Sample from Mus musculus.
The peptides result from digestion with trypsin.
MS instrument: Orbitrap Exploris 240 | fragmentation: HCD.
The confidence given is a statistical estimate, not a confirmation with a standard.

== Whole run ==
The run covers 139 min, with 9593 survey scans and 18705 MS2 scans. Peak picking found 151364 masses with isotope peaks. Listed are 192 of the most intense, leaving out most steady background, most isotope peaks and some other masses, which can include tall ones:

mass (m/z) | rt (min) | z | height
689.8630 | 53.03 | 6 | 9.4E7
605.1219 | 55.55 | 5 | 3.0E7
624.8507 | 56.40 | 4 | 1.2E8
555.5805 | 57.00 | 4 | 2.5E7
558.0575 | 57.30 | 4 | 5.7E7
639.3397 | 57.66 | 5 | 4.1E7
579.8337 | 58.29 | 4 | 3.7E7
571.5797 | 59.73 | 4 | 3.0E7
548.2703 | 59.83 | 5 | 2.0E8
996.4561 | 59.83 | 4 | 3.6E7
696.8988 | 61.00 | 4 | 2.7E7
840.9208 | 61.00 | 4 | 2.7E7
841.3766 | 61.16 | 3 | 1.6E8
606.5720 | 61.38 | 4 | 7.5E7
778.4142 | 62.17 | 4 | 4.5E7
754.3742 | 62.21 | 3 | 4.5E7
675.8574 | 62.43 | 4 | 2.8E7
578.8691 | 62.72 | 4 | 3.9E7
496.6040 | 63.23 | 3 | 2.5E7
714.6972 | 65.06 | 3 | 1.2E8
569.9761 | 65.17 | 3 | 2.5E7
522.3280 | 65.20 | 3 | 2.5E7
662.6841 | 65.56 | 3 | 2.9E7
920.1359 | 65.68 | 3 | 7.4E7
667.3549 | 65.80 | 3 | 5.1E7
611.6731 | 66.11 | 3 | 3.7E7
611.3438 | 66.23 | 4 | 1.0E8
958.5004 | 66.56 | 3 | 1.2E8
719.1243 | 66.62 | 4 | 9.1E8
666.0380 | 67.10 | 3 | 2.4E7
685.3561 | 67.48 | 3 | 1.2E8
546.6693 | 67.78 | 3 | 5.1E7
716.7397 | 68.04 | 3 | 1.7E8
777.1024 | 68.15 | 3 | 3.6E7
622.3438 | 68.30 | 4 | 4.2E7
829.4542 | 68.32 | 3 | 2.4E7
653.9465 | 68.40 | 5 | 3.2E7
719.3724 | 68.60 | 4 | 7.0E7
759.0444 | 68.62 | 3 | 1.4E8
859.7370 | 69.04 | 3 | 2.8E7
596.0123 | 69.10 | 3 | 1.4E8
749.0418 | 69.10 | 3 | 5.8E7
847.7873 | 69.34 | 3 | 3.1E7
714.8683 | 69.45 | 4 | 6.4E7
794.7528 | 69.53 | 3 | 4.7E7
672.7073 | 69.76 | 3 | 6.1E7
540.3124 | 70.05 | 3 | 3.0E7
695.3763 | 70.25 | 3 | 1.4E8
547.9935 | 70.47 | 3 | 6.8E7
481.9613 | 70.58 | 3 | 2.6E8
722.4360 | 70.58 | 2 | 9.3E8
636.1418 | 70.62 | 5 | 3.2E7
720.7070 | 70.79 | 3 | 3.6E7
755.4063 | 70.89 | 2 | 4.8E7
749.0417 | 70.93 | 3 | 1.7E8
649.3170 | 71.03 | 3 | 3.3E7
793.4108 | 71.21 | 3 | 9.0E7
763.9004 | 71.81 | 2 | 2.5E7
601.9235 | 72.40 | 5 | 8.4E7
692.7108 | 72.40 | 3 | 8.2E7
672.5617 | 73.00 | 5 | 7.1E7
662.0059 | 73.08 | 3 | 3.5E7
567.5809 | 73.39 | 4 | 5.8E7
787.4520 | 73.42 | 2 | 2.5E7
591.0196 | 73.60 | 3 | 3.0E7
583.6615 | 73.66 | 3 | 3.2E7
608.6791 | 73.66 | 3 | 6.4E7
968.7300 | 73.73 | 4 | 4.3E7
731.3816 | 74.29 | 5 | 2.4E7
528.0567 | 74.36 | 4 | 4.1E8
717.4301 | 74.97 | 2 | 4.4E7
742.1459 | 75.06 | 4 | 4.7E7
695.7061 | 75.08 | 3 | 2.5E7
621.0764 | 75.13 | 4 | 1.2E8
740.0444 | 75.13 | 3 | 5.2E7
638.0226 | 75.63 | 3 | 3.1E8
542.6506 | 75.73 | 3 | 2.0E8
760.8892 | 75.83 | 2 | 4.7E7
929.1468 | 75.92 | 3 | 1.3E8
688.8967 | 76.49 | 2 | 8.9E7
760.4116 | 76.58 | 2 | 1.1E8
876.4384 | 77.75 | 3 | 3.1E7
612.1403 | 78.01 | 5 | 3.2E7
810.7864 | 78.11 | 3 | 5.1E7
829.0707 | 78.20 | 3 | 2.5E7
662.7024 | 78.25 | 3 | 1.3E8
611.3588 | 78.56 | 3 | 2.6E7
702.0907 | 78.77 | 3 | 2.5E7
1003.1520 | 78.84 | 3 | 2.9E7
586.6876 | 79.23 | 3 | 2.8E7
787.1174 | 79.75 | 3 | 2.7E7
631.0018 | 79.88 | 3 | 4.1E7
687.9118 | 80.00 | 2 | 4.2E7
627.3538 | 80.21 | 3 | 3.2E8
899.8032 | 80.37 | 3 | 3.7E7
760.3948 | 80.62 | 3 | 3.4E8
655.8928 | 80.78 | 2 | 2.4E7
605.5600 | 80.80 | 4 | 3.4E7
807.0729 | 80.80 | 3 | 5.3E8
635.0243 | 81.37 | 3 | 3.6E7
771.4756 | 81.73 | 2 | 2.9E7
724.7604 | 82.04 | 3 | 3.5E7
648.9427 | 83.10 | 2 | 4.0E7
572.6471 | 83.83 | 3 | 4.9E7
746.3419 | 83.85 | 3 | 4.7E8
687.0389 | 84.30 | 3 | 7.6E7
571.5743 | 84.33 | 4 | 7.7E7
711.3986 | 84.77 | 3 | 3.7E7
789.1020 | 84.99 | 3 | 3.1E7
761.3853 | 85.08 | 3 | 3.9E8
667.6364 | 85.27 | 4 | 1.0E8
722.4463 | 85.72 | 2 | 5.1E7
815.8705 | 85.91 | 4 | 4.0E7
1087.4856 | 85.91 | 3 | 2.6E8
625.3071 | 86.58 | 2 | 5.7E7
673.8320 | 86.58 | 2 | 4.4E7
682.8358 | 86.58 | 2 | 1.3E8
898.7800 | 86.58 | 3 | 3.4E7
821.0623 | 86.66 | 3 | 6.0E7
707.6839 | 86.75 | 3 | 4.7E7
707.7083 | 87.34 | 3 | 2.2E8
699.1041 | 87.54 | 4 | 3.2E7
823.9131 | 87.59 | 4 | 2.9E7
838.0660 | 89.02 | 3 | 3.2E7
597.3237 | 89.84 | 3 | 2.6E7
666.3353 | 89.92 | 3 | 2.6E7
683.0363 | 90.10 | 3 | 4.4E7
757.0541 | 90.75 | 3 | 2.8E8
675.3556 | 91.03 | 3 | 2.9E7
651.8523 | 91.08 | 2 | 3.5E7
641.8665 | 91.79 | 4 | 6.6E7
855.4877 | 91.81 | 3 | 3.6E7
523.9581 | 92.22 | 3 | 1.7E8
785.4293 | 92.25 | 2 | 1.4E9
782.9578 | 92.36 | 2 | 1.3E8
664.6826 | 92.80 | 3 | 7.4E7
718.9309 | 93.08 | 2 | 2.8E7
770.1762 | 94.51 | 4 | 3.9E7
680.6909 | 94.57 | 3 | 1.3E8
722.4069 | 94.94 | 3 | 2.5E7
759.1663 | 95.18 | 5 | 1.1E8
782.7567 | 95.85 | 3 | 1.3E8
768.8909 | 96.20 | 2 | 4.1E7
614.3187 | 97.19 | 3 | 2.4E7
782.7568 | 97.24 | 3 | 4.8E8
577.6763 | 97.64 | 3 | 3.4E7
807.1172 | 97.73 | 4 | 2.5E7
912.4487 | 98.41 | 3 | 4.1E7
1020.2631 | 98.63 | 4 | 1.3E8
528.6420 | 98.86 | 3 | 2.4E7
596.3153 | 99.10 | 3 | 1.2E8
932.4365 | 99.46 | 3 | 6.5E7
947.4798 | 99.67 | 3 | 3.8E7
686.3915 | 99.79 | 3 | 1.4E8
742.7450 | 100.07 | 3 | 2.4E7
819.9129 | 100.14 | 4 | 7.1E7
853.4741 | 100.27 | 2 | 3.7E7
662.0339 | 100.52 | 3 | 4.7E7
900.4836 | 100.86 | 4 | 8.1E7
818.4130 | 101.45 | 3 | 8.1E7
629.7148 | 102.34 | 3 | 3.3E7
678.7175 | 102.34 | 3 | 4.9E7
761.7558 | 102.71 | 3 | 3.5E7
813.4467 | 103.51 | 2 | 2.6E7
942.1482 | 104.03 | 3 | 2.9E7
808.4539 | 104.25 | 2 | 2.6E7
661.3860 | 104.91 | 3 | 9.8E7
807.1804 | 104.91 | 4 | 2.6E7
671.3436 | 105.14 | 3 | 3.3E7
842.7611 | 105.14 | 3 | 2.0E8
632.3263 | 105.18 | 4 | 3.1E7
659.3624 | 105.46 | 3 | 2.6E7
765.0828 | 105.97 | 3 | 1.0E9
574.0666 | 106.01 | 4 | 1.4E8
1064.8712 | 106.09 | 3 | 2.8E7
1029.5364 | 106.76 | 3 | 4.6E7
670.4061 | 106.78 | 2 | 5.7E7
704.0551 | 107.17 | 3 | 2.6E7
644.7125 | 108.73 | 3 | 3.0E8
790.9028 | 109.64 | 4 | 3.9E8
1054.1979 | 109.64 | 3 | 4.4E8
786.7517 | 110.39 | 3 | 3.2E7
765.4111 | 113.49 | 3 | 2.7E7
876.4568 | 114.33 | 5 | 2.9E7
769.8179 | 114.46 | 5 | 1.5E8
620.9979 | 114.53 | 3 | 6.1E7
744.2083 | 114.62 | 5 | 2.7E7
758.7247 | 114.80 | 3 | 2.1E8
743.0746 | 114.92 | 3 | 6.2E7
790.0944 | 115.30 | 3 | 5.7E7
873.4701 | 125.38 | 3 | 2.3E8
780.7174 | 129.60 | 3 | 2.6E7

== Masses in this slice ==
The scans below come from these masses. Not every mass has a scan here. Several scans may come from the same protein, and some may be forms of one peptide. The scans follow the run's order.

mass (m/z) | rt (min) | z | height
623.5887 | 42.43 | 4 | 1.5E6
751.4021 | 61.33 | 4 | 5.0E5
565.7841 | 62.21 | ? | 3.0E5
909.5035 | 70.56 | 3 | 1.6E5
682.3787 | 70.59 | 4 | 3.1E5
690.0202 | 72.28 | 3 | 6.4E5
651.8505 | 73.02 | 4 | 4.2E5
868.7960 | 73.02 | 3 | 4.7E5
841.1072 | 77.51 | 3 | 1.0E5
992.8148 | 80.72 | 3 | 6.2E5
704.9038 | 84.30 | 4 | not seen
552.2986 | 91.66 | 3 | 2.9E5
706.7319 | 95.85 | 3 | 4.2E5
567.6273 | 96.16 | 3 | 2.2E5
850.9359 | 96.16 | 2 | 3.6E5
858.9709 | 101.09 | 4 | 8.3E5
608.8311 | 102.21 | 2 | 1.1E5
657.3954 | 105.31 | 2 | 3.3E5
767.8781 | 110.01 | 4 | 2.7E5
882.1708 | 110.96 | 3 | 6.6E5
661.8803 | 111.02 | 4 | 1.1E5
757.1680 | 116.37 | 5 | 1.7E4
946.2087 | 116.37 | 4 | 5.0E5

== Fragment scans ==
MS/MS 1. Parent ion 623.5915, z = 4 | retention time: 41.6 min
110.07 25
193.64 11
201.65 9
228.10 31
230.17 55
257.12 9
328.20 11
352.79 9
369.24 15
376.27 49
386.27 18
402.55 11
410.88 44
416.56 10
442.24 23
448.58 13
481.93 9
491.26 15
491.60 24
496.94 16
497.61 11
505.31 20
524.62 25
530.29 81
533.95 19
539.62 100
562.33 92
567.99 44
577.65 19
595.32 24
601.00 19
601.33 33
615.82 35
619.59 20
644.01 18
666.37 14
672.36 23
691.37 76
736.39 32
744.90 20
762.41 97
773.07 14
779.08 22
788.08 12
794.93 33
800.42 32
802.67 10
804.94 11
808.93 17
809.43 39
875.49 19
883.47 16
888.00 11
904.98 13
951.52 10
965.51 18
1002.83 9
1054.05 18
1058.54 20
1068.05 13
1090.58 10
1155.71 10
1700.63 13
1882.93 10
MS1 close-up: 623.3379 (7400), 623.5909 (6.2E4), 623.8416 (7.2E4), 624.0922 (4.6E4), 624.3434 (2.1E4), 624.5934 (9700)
Labelled peaks: 376.27 = y1 | 505.31 = y2 | 562.33 = y3 | 691.37 = y4 | 762.41 = y5 | 875.49 = y6 | 804.94 = y12^2 | 904.98 = y14^2 | 386.27 = b1 | 193.64 = b1^2 | 883.47 = b6 | 442.24 = b6^2 | 416.56 = b9^3 | 744.90 = b11^2 | 496.94 = b11^3 | 808.93 = b12^2 | 539.62 = b12^3 | 601.00 = b14^3 | 965.51 = b15^2 | 644.01 = b15^3 | 1058.54 = b17^2 | 666.37 = b4-NH3 | 615.82 = b9-NH3^2 | 672.36 = b10-NH3^2 | 736.39 = b11-NH3^2 | 800.42 = b12-NH3^2 | 257.12 = int QQ | 110.07 = imm H | 230.17 = tag ion | 601.33 = b14^3 iso1
Top candidate: [TMT6plex]-RPAEAEAHRIQQIAEGEK[TMT6plex], 99%
From: Flotillin-2 (Flot2, Q60634)

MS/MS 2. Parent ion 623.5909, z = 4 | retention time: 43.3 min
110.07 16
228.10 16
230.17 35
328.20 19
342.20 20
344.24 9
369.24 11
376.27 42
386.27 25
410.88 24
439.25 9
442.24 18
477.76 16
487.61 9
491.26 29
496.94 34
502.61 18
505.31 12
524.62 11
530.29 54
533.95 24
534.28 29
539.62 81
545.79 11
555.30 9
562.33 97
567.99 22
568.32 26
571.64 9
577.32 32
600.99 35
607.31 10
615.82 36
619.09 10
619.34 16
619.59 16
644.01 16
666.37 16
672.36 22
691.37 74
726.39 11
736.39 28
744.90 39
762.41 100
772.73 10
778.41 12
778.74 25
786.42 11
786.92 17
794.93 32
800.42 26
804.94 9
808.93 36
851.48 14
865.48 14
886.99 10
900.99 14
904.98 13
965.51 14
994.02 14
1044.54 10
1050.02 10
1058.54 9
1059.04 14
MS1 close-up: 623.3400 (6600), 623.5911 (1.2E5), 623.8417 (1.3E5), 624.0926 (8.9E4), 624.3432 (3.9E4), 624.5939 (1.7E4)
The same precursor as scan 1, but 2 min later. Shared peaks include that scan's b17^2, y1, y2, y3, y4, y5, y12^2 and y14^2.
Labelled peaks: 376.27 = y1 | 505.31 = y2 | 562.33 = y3 | 691.37 = y4 | 762.41 = y5 | 804.94 = y12^2 | 904.98 = y14^2 | 386.27 = b1 | 342.20 = b4^2 | 442.24 = b6^2 | 477.76 = b7^2 | 744.90 = b11^2 | 496.94 = b11^3 | 808.93 = b12^2 | 539.62 = b12^3 | 865.48 = b13^2 | 577.32 = b13^3 | 900.99 = b14^2 | 600.99 = b14^3 | 965.51 = b15^2 | 644.01 = b15^3 | 994.02 = b16^2 | 1058.54 = b17^2 | 1044.54 = y17-H2O^2 | 666.37 = b4-NH3 | 615.82 = b9-NH3^2 | 672.36 = b10-NH3^2 | 736.39 = b11-NH3^2 | 800.42 = b12-NH3^2 | 1050.02 = b17-NH3^2 | 619.09 = parent-H2O^4 | 619.34 = parent-NH3^4 | 110.07 = imm H | 230.17 = tag ion | 619.59 = parent-NH3^4 iso1 | 1059.04 = b17^2 iso1
Top candidate: [TMT6plex]-RPAEAEAHRIQQIAEGEK[TMT6plex], 99%
From: Flotillin-2 (Flot2, Q60634)

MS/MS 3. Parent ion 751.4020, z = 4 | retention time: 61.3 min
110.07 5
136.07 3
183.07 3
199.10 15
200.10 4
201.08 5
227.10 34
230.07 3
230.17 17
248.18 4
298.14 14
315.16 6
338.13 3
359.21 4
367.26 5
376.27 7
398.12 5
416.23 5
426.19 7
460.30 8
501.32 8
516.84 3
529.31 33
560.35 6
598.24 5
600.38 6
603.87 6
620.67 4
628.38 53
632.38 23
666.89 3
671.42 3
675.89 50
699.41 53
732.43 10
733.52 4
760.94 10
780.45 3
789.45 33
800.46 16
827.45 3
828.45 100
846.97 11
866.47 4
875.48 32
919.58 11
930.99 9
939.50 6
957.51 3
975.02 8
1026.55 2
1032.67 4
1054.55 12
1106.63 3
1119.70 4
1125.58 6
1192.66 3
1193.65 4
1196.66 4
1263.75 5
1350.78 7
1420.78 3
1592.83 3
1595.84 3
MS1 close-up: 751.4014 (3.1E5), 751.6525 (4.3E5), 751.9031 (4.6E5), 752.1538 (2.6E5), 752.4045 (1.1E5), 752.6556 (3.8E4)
Labelled peaks: 376.27 = y1 | 733.52 = y2 | 367.26 = y2^2 | 919.58 = y4 | 460.30 = y4^2 | 1032.67 = y5 | 516.84 = y5^2 | 1119.70 = y6 | 560.35 = y6^2 | 603.87 = y7^2 | 1263.75 = y8 | 632.38 = y8^2 | 1350.78 = y9 | 675.89 = y9^2 | 732.43 = y10^2 | 760.94 = y11^2 | 789.45 = y12^2 | 846.97 = y13^2 | 875.48 = y14^2 | 939.50 = y15^2 | 975.02 = y16^2 | 359.21 = b1 | 416.23 = b2 | 529.31 = b3 | 628.38 = b4 | 699.41 = b5 | 828.45 = b6 | 1054.55 = b8 | 1125.58 = b9 | 666.89 = y9-H2O^2 | 780.45 = y12-H2O^2 | 866.47 = y14-H2O^2 | 930.99 = y15-NH3^2 | 501.32 = a3 | 600.38 = a4 | 671.42 = a5 | 800.46 = a6 | 1026.55 = a8 | 183.07 = int AE-H2O | 199.10 = int EP-CO | 200.10 = int AQ | 201.08 = int AE | 227.10 = int EP | 230.07 = int GDG | 298.14 = int AEP | 315.16 = int GGLS | 426.19 = int PEAQ | 598.24 = int PEAQGD | 230.17 = tag ion
Top candidate: [TMT6plex]-EGLVAEPEAQGDGGLSGSSLGEK[TMT6plex]K[TMT6plex], 99%
From: Proline-rich coiled-coil 2B (Prrc2b, F8WHT3)

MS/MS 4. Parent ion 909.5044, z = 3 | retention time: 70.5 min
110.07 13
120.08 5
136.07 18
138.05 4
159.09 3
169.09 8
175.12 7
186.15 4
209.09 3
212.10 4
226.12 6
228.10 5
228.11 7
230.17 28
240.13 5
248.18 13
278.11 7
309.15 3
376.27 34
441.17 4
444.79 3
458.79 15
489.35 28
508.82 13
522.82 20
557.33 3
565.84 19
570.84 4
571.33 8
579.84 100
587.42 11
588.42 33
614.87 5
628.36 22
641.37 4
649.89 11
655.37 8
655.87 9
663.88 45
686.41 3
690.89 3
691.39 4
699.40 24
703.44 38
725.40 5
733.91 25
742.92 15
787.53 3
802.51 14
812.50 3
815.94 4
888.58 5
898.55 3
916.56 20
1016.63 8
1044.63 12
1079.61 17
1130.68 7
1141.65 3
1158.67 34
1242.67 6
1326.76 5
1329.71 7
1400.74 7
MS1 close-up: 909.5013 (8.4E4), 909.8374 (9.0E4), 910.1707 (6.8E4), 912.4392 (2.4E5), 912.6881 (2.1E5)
Labelled peaks: 376.27 = y1 | 489.35 = y2 | 588.42 = y3 | 703.44 = y4 | 802.51 = y5 | 916.56 = y6 | 1079.61 = y7 | 1242.67 = y8 | 1329.71 = y9 | 1400.74 = y10 | 587.42 = b1 | 787.53 = b3 | 458.79 = b4^2 | 1044.63 = b5 | 522.82 = b5^2 | 1158.67 = b6 | 579.84 = b6^2 | 628.36 = b7^2 | 1326.76 = b8 | 663.88 = b8^2 | 699.40 = b9^2 | 742.92 = b10^2 | 686.41 = y4-NH3 | 898.55 = y6-H2O | 1141.65 = b6-NH3 | 570.84 = b6-H2O^2 | 571.33 = b6-NH3^2 | 655.37 = b8-NH3^2 | 690.89 = b9-NH3^2 | 733.91 = b10-H2O^2 | 815.94 = b11-NH3^2 | 1016.63 = a5 | 1130.68 = a6 | 169.09 = int PA | 212.10 = int NP | 240.13 = int PAA | 278.11 = int YN | 441.17 = int YYN | 136.07 = imm Y | 230.17 = tag ion | 655.87 = b8-NH3^2 iso1 | 691.39 = b9-NH3^2 iso1
Top candidate: [TMT6plex]-K[TMT6plex]LSEQNPAASYYNVDVLK[TMT6plex], 99%
From: F-BAR domain only protein 2 (Fcho2, Q3UQN2)

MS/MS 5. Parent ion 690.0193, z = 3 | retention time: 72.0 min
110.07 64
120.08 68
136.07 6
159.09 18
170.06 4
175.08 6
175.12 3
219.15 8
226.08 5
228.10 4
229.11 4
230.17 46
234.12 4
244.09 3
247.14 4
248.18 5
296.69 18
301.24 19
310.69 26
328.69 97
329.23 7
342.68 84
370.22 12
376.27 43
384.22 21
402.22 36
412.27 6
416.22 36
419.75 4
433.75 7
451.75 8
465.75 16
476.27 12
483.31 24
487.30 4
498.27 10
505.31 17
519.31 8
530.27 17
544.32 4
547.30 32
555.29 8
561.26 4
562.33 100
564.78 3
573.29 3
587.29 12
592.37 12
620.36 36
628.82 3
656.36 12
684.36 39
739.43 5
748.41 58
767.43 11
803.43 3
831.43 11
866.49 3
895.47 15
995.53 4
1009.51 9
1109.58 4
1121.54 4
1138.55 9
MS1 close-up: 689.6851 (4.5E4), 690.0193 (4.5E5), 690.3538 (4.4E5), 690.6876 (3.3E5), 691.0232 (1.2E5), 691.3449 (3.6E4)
Labelled peaks: 376.27 = y1 | 505.31 = y2 | 562.33 = y3 | 748.41 = y4 | 895.47 = y5 | 1009.51 = y6 | 1138.55 = y7 | 329.23 = b1 | 476.27 = b2 | 547.30 = b3 | 684.36 = b4 | 342.68 = b4^2 | 831.43 = b5 | 416.22 = b5^2 | 465.75 = b6^2 | 530.27 = b7^2 | 587.29 = b8^2 | 487.30 = y2-H2O | 544.32 = y3-H2O | 1121.54 = y7-NH3 | 561.26 = y7-NH3^2 | 412.27 = b2-CH4SO | 483.31 = b3-CH4SO | 620.36 = b4-CH4SO | 767.43 = b5-CH4SO | 866.49 = b6-CH4SO | 995.53 = b7-CH4SO | 1109.58 = b8-CH4SO | 301.24 = a1 | 519.31 = a3 | 656.36 = a4 | 803.43 = a5 | 219.15 = int FV-CO | 226.08 = int EN-H2O | 229.11 = int VE | 244.09 = int EN | 247.14 = int FV | 110.07 = imm H | 120.08 = imm F | 159.09 = imm W | 230.17 = tag ion
Top candidate: [TMT6plex]-VM[Oxidation]AHFVENFWGEK[TMT6plex], 99%
From: F-BAR domain only protein 2 (Fcho2, Q3UQN2)

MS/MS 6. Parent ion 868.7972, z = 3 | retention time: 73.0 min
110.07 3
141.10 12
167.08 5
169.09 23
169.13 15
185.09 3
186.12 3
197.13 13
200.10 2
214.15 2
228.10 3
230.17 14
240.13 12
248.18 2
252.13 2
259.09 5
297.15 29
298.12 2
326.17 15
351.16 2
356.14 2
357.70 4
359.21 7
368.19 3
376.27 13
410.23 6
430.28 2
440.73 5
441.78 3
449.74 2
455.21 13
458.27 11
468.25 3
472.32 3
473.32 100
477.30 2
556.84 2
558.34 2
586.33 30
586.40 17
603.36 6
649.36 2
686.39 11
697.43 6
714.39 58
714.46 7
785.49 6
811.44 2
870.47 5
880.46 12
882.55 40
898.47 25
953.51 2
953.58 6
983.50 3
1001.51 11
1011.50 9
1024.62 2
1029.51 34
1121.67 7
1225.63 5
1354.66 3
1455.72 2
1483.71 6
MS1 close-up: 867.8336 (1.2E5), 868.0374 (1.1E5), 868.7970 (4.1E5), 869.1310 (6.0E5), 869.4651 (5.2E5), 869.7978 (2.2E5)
Labelled peaks: 376.27 = y1 | 473.32 = y2 | 586.40 = y3 | 714.46 = y4 | 785.49 = y5 | 882.55 = y6 | 441.78 = y6^2 | 953.58 = y7 | 477.30 = y7^2 | 1024.62 = y8 | 1121.67 = y9 | 359.21 = b1 | 458.27 = b2 | 586.33 = b3 | 714.39 = b4 | 811.44 = b5 | 898.47 = b6 | 1029.51 = b7 | 1225.63 = b9 | 1354.66 = b10 | 1483.71 = b11 | 697.43 = y4-NH3 | 1001.51 = y17-NH3^2 | 880.46 = b6-H2O | 1011.50 = b7-H2O | 430.28 = a2 | 558.34 = a3 | 686.39 = a4 | 870.47 = a6 | 1455.72 = a11 | 141.10 = int PA-CO | 167.08 = int PS-H2O | 169.09 = int PA | 169.13 = int PV-CO | 185.09 = int PS | 197.13 = int PV | 200.10 = int AQ | 240.13 = int PAA | 259.09 = int EE | 297.15 = int PAQ | 326.17 = int PVE | 356.14 = int EEP | 368.19 = int APAQ | 410.23 = int PAQL | 455.21 = int PVEE | 230.17 = tag ion
Top candidate: [TMT6plex]-EVQQPSMPVEEPAAPAQLPK[TMT6plex], 99%
From: Hematopoietic lineage cell-specific protein (Hcls1, P49710)

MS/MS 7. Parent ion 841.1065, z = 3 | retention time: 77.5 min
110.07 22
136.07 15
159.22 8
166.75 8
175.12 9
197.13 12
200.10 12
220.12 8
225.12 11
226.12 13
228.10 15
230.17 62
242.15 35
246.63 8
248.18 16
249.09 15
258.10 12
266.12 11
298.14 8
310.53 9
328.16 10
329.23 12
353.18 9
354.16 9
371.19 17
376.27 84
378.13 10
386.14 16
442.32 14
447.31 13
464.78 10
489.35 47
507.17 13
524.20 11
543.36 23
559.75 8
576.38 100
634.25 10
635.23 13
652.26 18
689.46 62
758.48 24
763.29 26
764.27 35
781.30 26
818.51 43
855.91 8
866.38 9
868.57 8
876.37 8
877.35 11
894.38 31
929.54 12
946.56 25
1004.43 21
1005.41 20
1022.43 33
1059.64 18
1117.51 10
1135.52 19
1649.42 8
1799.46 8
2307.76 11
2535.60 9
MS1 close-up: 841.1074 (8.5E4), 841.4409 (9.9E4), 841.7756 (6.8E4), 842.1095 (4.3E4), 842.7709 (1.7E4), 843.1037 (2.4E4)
Labelled peaks: 376.27 = y1 | 489.35 = y2 | 576.38 = y3 | 689.46 = y4 | 818.51 = y5 | 946.56 = y6 | 1059.64 = y7 | 266.12 = b2 | 524.20 = b4 | 652.26 = b5 | 781.30 = b6 | 894.38 = b7 | 1022.43 = b8 | 1135.52 = b9 | 929.54 = y6-NH3 | 464.78 = y6-H2O^2 | 249.09 = b2-NH3 | 378.13 = b3-NH3 | 507.17 = b4-NH3 | 634.25 = b5-H2O | 635.23 = b5-NH3 | 763.29 = b6-H2O | 764.27 = b6-NH3 | 876.37 = b7-H2O | 877.35 = b7-NH3 | 1004.43 = b8-H2O | 1005.41 = b8-NH3 | 1117.51 = b9-H2O | 559.75 = b9-NH3^2 | 866.38 = a7 | 200.10 = int QA | 242.15 = int LQ | 258.10 = int EQ | 328.16 = int QAQ | 353.18 = int QEL-H2O | 371.19 = int QEL | 110.07 = imm H | 230.17 = tag ion
Top candidate: QHEEQELQLQAQLQELSLK[TMT6plex], 99%
From: Golgin subfamily A member 4 (Golga4, Q91VW5)

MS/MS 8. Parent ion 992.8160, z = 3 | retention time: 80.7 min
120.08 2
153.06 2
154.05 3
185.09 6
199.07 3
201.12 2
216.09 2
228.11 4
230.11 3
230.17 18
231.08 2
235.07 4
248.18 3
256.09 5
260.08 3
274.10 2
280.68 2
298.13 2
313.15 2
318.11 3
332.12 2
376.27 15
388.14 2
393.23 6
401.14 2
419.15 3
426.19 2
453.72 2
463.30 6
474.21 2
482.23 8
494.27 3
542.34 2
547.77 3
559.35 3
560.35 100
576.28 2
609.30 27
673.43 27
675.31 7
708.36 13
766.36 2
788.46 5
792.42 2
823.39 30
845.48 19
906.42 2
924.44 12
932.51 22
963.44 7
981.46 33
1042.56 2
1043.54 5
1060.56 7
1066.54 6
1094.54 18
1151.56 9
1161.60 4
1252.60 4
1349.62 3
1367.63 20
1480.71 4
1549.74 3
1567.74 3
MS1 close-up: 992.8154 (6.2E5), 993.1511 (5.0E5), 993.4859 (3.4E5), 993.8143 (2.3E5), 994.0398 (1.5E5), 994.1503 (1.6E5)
Labelled peaks: 376.27 = y1 | 463.30 = y2 | 560.35 = y3 | 280.68 = y3^2 | 673.43 = y4 | 788.46 = y5 | 845.48 = y6 | 932.51 = y7 | 1060.56 = y8 | 1161.60 = y9 | 393.23 = b1 | 494.27 = b2 | 609.30 = b3 | 708.36 = b4 | 823.39 = b5 | 924.44 = b6 | 981.46 = b7 | 1094.54 = b8 | 1151.56 = b9 | 1252.60 = b10 | 1367.63 = b11 | 1480.71 = b12 | 1567.74 = b13 | 542.34 = y3-H2O | 1042.56 = y8-H2O | 1043.54 = y8-NH3 | 906.42 = b6-H2O | 963.44 = b7-H2O | 1349.62 = b11-H2O | 1549.74 = b13-H2O | 1066.54 = a8 | 185.09 = int PS | 201.12 = int LS | 216.09 = int QS | 230.11 = int TQ | 235.07 = int SM[Oxidation] | 256.09 = int DTG-H2O | 260.08 = int SGD | 274.10 = int DTG | 388.14 = int QSGD | 230.17 = tag ion
Top candidate: [TMT6plex]-YTDVDTGLGTDLSM[Oxidation]TTQSGDLPSK[TMT6plex], 99%
From: Voltage-dependent P/Q-type calcium channel subunit alpha-1A (Cacna1a, P97445)

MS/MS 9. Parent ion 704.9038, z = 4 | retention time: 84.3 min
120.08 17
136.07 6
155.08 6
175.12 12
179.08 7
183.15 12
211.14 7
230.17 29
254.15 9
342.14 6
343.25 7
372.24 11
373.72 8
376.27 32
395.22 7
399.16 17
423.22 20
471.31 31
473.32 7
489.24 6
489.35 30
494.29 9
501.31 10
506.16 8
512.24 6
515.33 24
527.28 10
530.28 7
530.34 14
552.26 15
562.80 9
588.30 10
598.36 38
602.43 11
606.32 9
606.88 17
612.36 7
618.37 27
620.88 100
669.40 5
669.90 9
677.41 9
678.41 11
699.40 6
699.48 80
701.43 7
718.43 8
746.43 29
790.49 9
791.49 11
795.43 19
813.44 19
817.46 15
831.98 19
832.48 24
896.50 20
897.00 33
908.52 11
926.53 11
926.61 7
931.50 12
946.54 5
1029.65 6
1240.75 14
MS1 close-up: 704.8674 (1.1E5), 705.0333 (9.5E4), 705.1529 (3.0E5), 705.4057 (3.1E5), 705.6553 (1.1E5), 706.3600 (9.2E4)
Labelled peaks: 175.12 = y1 | 501.31 = y5 | 598.36 = y6 | 699.40 = y7 | 813.44 = y8 | 926.53 = y9 | 343.25 = b1 | 1029.65 = b5 | 515.33 = b5^2 | 1240.75 = b7 | 620.88 = b7^2 | 669.40 = b8^2 | 831.98 = b11^2 | 896.50 = b12^2 | 795.43 = y8-H2O | 908.52 = y9-H2O | 612.36 = b7-NH3^2 | 254.15 = int PGV | 423.22 = int PPID | 552.26 = int PPIDE | 230.17 = tag ion | 832.48 = b11^2 iso1 | 897.00 = b12^2 iso1
Top candidate: [TMT6plex]-LLSK[TMT6plex]EPNPPIDEVINTPGVVAR, 99%
From: Importin subunit alpha-5 (Kpna1, Q60960)

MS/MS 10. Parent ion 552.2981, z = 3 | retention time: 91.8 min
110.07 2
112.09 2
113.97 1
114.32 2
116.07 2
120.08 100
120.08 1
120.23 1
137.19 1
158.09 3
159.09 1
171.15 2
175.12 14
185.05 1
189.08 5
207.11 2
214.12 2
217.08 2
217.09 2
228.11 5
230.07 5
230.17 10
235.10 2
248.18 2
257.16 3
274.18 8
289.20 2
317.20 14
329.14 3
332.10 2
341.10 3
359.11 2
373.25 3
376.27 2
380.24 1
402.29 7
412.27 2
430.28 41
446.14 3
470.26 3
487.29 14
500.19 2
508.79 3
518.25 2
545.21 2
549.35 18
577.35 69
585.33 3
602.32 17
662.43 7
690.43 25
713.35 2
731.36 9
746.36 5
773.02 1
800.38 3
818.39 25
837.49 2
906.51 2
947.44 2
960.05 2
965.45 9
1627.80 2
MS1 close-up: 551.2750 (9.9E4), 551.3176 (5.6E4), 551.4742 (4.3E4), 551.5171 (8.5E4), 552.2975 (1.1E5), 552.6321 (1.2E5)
Labelled peaks: 175.12 = y1 | 274.18 = y2 | 373.25 = y3 | 487.29 = y4 | 602.32 = y5 | 731.36 = y6 | 818.39 = y7 | 965.45 = y8 | 317.20 = b1 | 430.28 = b2 | 577.35 = b3 | 690.43 = b4 | 837.49 = b5 | 158.09 = y1-NH3 | 257.16 = y2-NH3 | 470.26 = y4-NH3 | 713.35 = y6-H2O | 800.38 = y7-H2O | 947.44 = y8-H2O | 412.27 = b2-H2O | 906.51 = b6-H2O | 289.20 = a1 | 402.29 = a2 | 549.35 = a3 | 662.43 = a4 | 189.08 = int SE-CO | 207.11 = int FS-CO | 214.12 = int NV | 217.08 = int SE | 217.09 = int FS-H2O | 230.07 = int DN | 235.10 = int FS | 329.14 = int DNV | 332.10 = int SED | 341.10 = int EDN-H2O | 359.11 = int EDN | 446.14 = int SEDN | 112.09 = imm R-NH3 | 120.08 = imm F | 230.17 = tag ion
Top candidate: [TMT6plex]-SLFLFSEDNVVR, 99%
From: Voltage-dependent P/Q-type calcium channel subunit alpha-1A (Cacna1a, P97445)

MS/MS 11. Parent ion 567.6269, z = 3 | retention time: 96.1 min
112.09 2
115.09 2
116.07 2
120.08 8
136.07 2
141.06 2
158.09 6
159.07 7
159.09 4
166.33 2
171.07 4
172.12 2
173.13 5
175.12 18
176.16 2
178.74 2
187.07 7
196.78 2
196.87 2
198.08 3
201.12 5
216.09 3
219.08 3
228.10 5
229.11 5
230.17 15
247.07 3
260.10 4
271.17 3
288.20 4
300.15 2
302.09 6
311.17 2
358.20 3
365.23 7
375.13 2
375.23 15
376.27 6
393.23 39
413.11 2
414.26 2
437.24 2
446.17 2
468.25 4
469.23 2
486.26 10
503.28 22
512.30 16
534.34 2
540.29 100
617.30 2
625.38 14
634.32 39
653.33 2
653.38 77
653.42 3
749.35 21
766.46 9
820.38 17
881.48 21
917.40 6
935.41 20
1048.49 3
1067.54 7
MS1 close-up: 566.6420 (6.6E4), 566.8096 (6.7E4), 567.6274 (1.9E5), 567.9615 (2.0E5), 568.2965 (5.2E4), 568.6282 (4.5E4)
Labelled peaks: 175.12 = y1 | 288.20 = y2 | 375.23 = y3 | 503.28 = y4 | 634.32 = y5 | 749.35 = y6 | 820.38 = y7 | 935.41 = y8 | 1048.49 = y9 | 393.23 = b1 | 540.29 = b2 | 653.38 = b3 | 766.46 = b4 | 881.48 = b5 | 1067.54 = b7 | 158.09 = y1-NH3 | 271.17 = y2-NH3 | 358.20 = y3-NH3 | 486.26 = y4-NH3 | 617.30 = y5-NH3 | 917.40 = y8-H2O | 365.23 = a1 | 512.30 = a2 | 625.38 = a3 | 159.07 = int DA-CO | 173.13 = int SL-CO | 187.07 = int DA | 198.08 = int QS-H2O | 201.12 = int SL | 216.09 = int QS | 219.08 = int DM-CO | 229.11 = int LD | 247.07 = int DM | 260.10 = int MQ | 300.15 = int LDA | 302.09 = int DAD | 375.13 = int DMQ | 112.09 = imm R-NH3 | 120.08 = imm F | 136.07 = imm Y | 230.17 = tag ion
Top candidate: [TMT6plex]-YFLLDADMQSLR, 99%
From: Inactive phospholipase C-like protein 2 (Plcl2, Q8K394)

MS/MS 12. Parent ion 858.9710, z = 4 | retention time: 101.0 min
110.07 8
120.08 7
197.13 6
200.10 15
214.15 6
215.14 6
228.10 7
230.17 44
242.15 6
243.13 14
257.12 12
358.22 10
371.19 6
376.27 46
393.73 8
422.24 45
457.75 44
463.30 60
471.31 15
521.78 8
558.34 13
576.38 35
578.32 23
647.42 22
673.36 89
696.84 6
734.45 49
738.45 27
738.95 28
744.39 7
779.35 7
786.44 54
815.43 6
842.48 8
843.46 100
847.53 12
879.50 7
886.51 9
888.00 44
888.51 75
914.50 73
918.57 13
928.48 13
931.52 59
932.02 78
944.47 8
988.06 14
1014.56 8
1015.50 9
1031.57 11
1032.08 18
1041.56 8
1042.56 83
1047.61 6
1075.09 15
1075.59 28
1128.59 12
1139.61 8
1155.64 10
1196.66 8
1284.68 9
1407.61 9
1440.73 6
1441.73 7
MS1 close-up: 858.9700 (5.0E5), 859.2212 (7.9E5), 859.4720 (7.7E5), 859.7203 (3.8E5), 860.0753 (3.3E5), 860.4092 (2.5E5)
Labelled peaks: 376.27 = y1 | 463.30 = y2 | 576.38 = y3 | 647.42 = y4 | 734.45 = y5 | 847.53 = y6 | 918.57 = y7 | 1047.61 = y8 | 738.45 = y10^2 | 888.00 = y13^2 | 931.52 = y14^2 | 988.06 = y15^2 | 1031.57 = y16^2 | 1075.09 = y17^2 | 1139.61 = y18^2 | 358.22 = b1 | 471.31 = b2 | 558.34 = b3 | 673.36 = b4 | 786.44 = b5 | 843.46 = b6 | 914.50 = b7 | 1042.56 = b8 | 1155.64 = b9 | 1284.68 = b10 | 1440.73 = b12-H2O | 886.51 = a7 | 1014.56 = a8 | 200.10 = int AQ | 214.15 = int QL-CO | 215.14 = int LE-CO | 242.15 = int QL | 243.13 = int LE | 257.12 = int GAQ | 371.19 = int QLE | 230.17 = tag ion | 738.95 = y10^2 iso1 | 888.51 = y13^2 iso1 | 932.02 = y14^2 iso1 | 1032.08 = y16^2 iso1 | 1075.59 = y17^2 iso1 | 1441.73 = b12-H2O iso1
Top candidate: [TMT6plex]-QLSDLGAQLESSISPSDK[TMT6plex]AEAISALSK[TMT6plex], 99%
From: Golgin subfamily A member 4 (Golga4, Q91VW5)

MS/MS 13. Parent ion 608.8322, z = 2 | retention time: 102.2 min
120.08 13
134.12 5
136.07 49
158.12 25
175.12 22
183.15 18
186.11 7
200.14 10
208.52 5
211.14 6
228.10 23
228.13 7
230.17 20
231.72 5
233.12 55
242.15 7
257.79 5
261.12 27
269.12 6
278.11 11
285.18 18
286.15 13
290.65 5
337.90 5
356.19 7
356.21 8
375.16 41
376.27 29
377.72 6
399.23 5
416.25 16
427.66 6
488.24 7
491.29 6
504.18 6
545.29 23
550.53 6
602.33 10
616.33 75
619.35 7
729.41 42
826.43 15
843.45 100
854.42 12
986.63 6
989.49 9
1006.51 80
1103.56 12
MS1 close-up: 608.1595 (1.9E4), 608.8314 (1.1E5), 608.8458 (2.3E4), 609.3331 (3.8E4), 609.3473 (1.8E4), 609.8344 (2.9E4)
Labelled peaks: no assignments
Top candidate: no reliable match

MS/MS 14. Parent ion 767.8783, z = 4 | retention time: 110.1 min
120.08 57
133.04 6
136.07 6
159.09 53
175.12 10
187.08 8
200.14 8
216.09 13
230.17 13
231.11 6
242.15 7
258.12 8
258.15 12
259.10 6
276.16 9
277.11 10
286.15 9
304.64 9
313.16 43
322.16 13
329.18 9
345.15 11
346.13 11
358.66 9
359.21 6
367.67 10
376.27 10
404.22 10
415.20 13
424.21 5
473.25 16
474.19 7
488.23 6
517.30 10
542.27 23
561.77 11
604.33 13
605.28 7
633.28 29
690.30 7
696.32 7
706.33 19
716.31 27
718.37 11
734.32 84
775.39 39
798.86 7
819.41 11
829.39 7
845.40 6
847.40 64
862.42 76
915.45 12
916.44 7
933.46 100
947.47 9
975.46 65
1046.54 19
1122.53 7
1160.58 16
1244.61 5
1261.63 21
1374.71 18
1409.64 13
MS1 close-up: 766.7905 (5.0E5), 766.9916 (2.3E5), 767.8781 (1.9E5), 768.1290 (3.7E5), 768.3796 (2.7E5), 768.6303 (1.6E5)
Labelled peaks: 175.12 = y1 | 276.16 = y2 | 404.22 = y3 | 517.30 = y4 | 604.33 = y5 | 718.37 = y6 | 775.39 = y7 | 862.42 = y8 | 933.46 = y9 | 1046.54 = y10 | 1160.58 = y11 | 1261.63 = y12 | 1374.71 = y13 | 359.21 = b1 | 473.25 = b2 | 633.28 = b3 | 734.32 = b4 | 847.40 = b5 | 975.46 = b6 | 1122.53 = b7 | 1409.64 = b10 | 258.15 = y2-H2O | 845.40 = y8-NH3 | 915.45 = y9-H2O | 916.44 = y9-NH3 | 1244.61 = y12-NH3 | 716.31 = b4-H2O | 829.39 = b5-H2O | 605.28 = a3 | 706.33 = a4 | 819.41 = a5 | 947.47 = a6 | 216.09 = int TN | 242.15 = int LQ | 258.12 = int AW | 259.10 = int FE-H2O | 277.11 = int FE | 286.15 = int WV | 329.18 = int LTN | 345.15 = int SAW | 474.19 = int ESAW | 120.08 = imm F | 133.04 = imm C(cam) | 159.09 = imm W | 230.17 = tag ion
Top candidate: [TMT6plex]-ENC[Carbamidomethyl]TLQFESAWVLTNIASGNSLQTR, 99%
From: Importin subunit alpha-5 (Kpna1, Q60960)

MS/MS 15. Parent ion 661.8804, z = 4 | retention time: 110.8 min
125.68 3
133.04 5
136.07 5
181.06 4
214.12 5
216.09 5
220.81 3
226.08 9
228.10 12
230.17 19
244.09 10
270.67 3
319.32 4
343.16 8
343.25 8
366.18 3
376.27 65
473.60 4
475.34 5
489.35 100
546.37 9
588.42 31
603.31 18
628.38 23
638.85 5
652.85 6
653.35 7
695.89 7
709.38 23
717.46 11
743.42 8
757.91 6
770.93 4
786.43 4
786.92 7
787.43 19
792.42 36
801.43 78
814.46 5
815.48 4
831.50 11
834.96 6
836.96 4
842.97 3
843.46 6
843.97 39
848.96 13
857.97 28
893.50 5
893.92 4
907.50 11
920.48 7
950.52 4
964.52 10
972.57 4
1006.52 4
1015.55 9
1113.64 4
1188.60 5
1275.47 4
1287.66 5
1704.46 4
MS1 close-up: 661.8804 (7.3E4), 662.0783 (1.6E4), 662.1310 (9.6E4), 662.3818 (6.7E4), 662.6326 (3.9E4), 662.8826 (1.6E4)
Labelled peaks: 376.27 = y1 | 489.35 = y2 | 588.42 = y3 | 717.46 = y4 | 831.50 = y5 | 343.25 = b1 | 628.38 = b4 | 920.48 = b6 | 603.31 = b8^2 | 652.85 = b9^2 | 709.38 = b10^2 | 757.91 = b11^2 | 801.43 = b12^2 | 857.97 = b13^2 | 907.50 = b14^2 | 964.52 = b15^2 | 1188.60 = b8-NH3 | 1287.66 = b9-NH3 | 792.42 = b12-H2O^2 | 848.96 = b13-H2O^2 | 214.12 = int VN | 216.09 = int NE-CO | 226.08 = int NE-H2O | 244.09 = int NE | 343.16 = int VNE | 136.07 = imm Y | 230.17 = tag ion | 653.35 = b9^2 iso1
Top candidate: [TMT6plex]-LGLDYEERVLPSIVNEVLK[TMT6plex], 99%
From: Prohibitin-2 (Phb2, O35129)

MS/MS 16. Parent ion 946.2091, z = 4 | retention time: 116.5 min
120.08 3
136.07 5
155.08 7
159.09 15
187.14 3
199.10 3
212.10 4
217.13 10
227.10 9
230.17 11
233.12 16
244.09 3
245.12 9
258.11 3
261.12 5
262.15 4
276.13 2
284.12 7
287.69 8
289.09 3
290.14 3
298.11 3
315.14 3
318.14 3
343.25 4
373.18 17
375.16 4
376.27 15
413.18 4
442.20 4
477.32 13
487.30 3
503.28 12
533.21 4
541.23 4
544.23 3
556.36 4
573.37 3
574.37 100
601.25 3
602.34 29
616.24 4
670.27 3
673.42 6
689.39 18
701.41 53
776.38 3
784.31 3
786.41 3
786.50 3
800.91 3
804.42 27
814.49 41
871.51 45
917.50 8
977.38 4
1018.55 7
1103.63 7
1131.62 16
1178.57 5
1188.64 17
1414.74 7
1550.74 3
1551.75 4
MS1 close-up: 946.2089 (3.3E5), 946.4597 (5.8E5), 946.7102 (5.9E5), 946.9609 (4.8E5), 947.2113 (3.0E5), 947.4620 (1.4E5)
Labelled peaks: 376.27 = y1 | 477.32 = y2 | 574.37 = y3 | 287.69 = y3^2 | 689.39 = y4 | 804.42 = y5 | 917.50 = y6 | 1018.55 = y7 | 1178.57 = y8 | 1550.74 = y11 | 343.25 = b1 | 503.28 = b2 | 602.34 = b3 | 701.41 = b4 | 814.49 = b5 | 871.51 = b6 | 1131.62 = b8 | 1188.64 = b9 | 1414.74 = b11 | 556.36 = y3-H2O | 786.41 = y5-H2O | 673.42 = a4 | 786.50 = a5 | 1103.63 = a8 | 155.08 = int GP | 199.10 = int PT | 212.10 = int NP | 217.13 = int PF-CO | 227.10 = int PE | 233.12 = int PY-CO | 244.09 = int EN | 245.12 = int PF | 258.11 = int QE | 261.12 = int PY | 276.13 = int FQ | 284.12 = int GPE | 289.09 = int QC[Carbamidomethyl] | 315.14 = int WQ | 318.14 = int GPY | 373.18 = int PFQ | 375.16 = int NPY | 413.18 = int PEW | 533.21 = int PFQC[Carbamidomethyl] | 541.23 = int PEWQ | 544.23 = int PYGPE | 670.27 = int PEWQE | 784.31 = int PEWQEN | 120.08 = imm F | 136.07 = imm Y | 159.09 = imm W | 230.17 = tag ion | 1551.75 = y11 iso1
Top candidate: [TMT6plex]-LC[Carbamidomethyl]VVLGPYGPEWQENPYPFQC[Carbamidomethyl]TIDDPTK[TMT6plex], 99%
From: Sorting nexin (Snx18, Q8C788)

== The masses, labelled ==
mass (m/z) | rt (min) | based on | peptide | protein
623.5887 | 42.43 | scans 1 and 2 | [TMT6plex]-RPAEAEAHRIQQIAEGEK[TMT6plex] | Flot2
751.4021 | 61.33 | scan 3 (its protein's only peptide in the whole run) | [TMT6plex]-EGLVAEPEAQGDGGLSGSSLGEK[TMT6plex]K[TMT6plex] | Prrc2b (rests on one peptide)
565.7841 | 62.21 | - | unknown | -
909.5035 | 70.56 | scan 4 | [TMT6plex]-K[TMT6plex]LSEQNPAASYYNVDVLK[TMT6plex] | Fcho2
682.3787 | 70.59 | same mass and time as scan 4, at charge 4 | [TMT6plex]-K[TMT6plex]LSEQNPAASYYNVDVLK[TMT6plex] | Fcho2
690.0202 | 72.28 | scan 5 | [TMT6plex]-VM[Oxidation]AHFVENFWGEK[TMT6plex] | Fcho2
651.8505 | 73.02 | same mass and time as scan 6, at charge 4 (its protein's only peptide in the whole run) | [TMT6plex]-EVQQPSMPVEEPAAPAQLPK[TMT6plex] | Hcls1 (rests on one peptide)
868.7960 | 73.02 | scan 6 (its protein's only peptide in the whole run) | [TMT6plex]-EVQQPSMPVEEPAAPAQLPK[TMT6plex] | Hcls1 (rests on one peptide)
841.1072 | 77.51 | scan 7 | QHEEQELQLQAQLQELSLK[TMT6plex] | Golga4
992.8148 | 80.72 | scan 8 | [TMT6plex]-YTDVDTGLGTDLSM[Oxidation]TTQSGDLPSK[TMT6plex] | Cacna1a
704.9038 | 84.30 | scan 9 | [TMT6plex]-LLSK[TMT6plex]EPNPPIDEVINTPGVVAR | Kpna1
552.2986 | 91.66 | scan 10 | [TMT6plex]-SLFLFSEDNVVR | Cacna1a
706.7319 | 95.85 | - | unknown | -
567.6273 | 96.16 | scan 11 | [TMT6plex]-YFLLDADMQSLR | Plcl2
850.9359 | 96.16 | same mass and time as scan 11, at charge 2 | [TMT6plex]-YFLLDADMQSLR | Plcl2
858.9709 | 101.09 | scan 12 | [TMT6plex]-QLSDLGAQLESSISPSDK[TMT6plex]AEAISALSK[TMT6plex] | Golga4
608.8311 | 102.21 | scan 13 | unknown | -
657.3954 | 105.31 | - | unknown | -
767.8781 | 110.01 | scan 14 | [TMT6plex]-ENC[Carbamidomethyl]TLQFESAWVLTNIASGNSLQTR | Kpna1
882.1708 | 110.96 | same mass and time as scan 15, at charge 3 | [TMT6plex]-LGLDYEERVLPSIVNEVLK[TMT6plex] | Phb2
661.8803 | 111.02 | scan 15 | [TMT6plex]-LGLDYEERVLPSIVNEVLK[TMT6plex] | Phb2
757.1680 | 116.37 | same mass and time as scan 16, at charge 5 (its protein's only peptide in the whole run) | [TMT6plex]-LC[Carbamidomethyl]VVLGPYGPEWQENPYPFQC[Carbamidomethyl]TIDDPTK[TMT6plex] | Snx18 (rests on one peptide)
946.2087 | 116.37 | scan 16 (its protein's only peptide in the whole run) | [TMT6plex]-LC[Carbamidomethyl]VVLGPYGPEWQENPYPFQC[Carbamidomethyl]TIDDPTK[TMT6plex] | Snx18 (rests on one peptide)

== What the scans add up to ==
- Scans 4 and 5: 2 peptides of F-BAR domain only protein 2 (Fcho2, Q3UQN2). These scans cover residues 2-14 and 640-657 of its 809 residues.
- Scans 7 and 12: 2 peptides of Golgin subfamily A member 4 (Golga4, Q91VW5). These scans cover residues 1390-1435 of its 2238 residues.
- Scans 8 and 10: 2 peptides of Voltage-dependent P/Q-type calcium channel subunit alpha-1A (Cacna1a, P97445). These scans cover residues 79-90 and 2122-2145 of its 2368 residues.
- Scans 9 and 14: 2 peptides of Importin subunit alpha-5 (Kpna1, Q60960). These scans cover residues 109-130 and 139-163 of its 538 residues.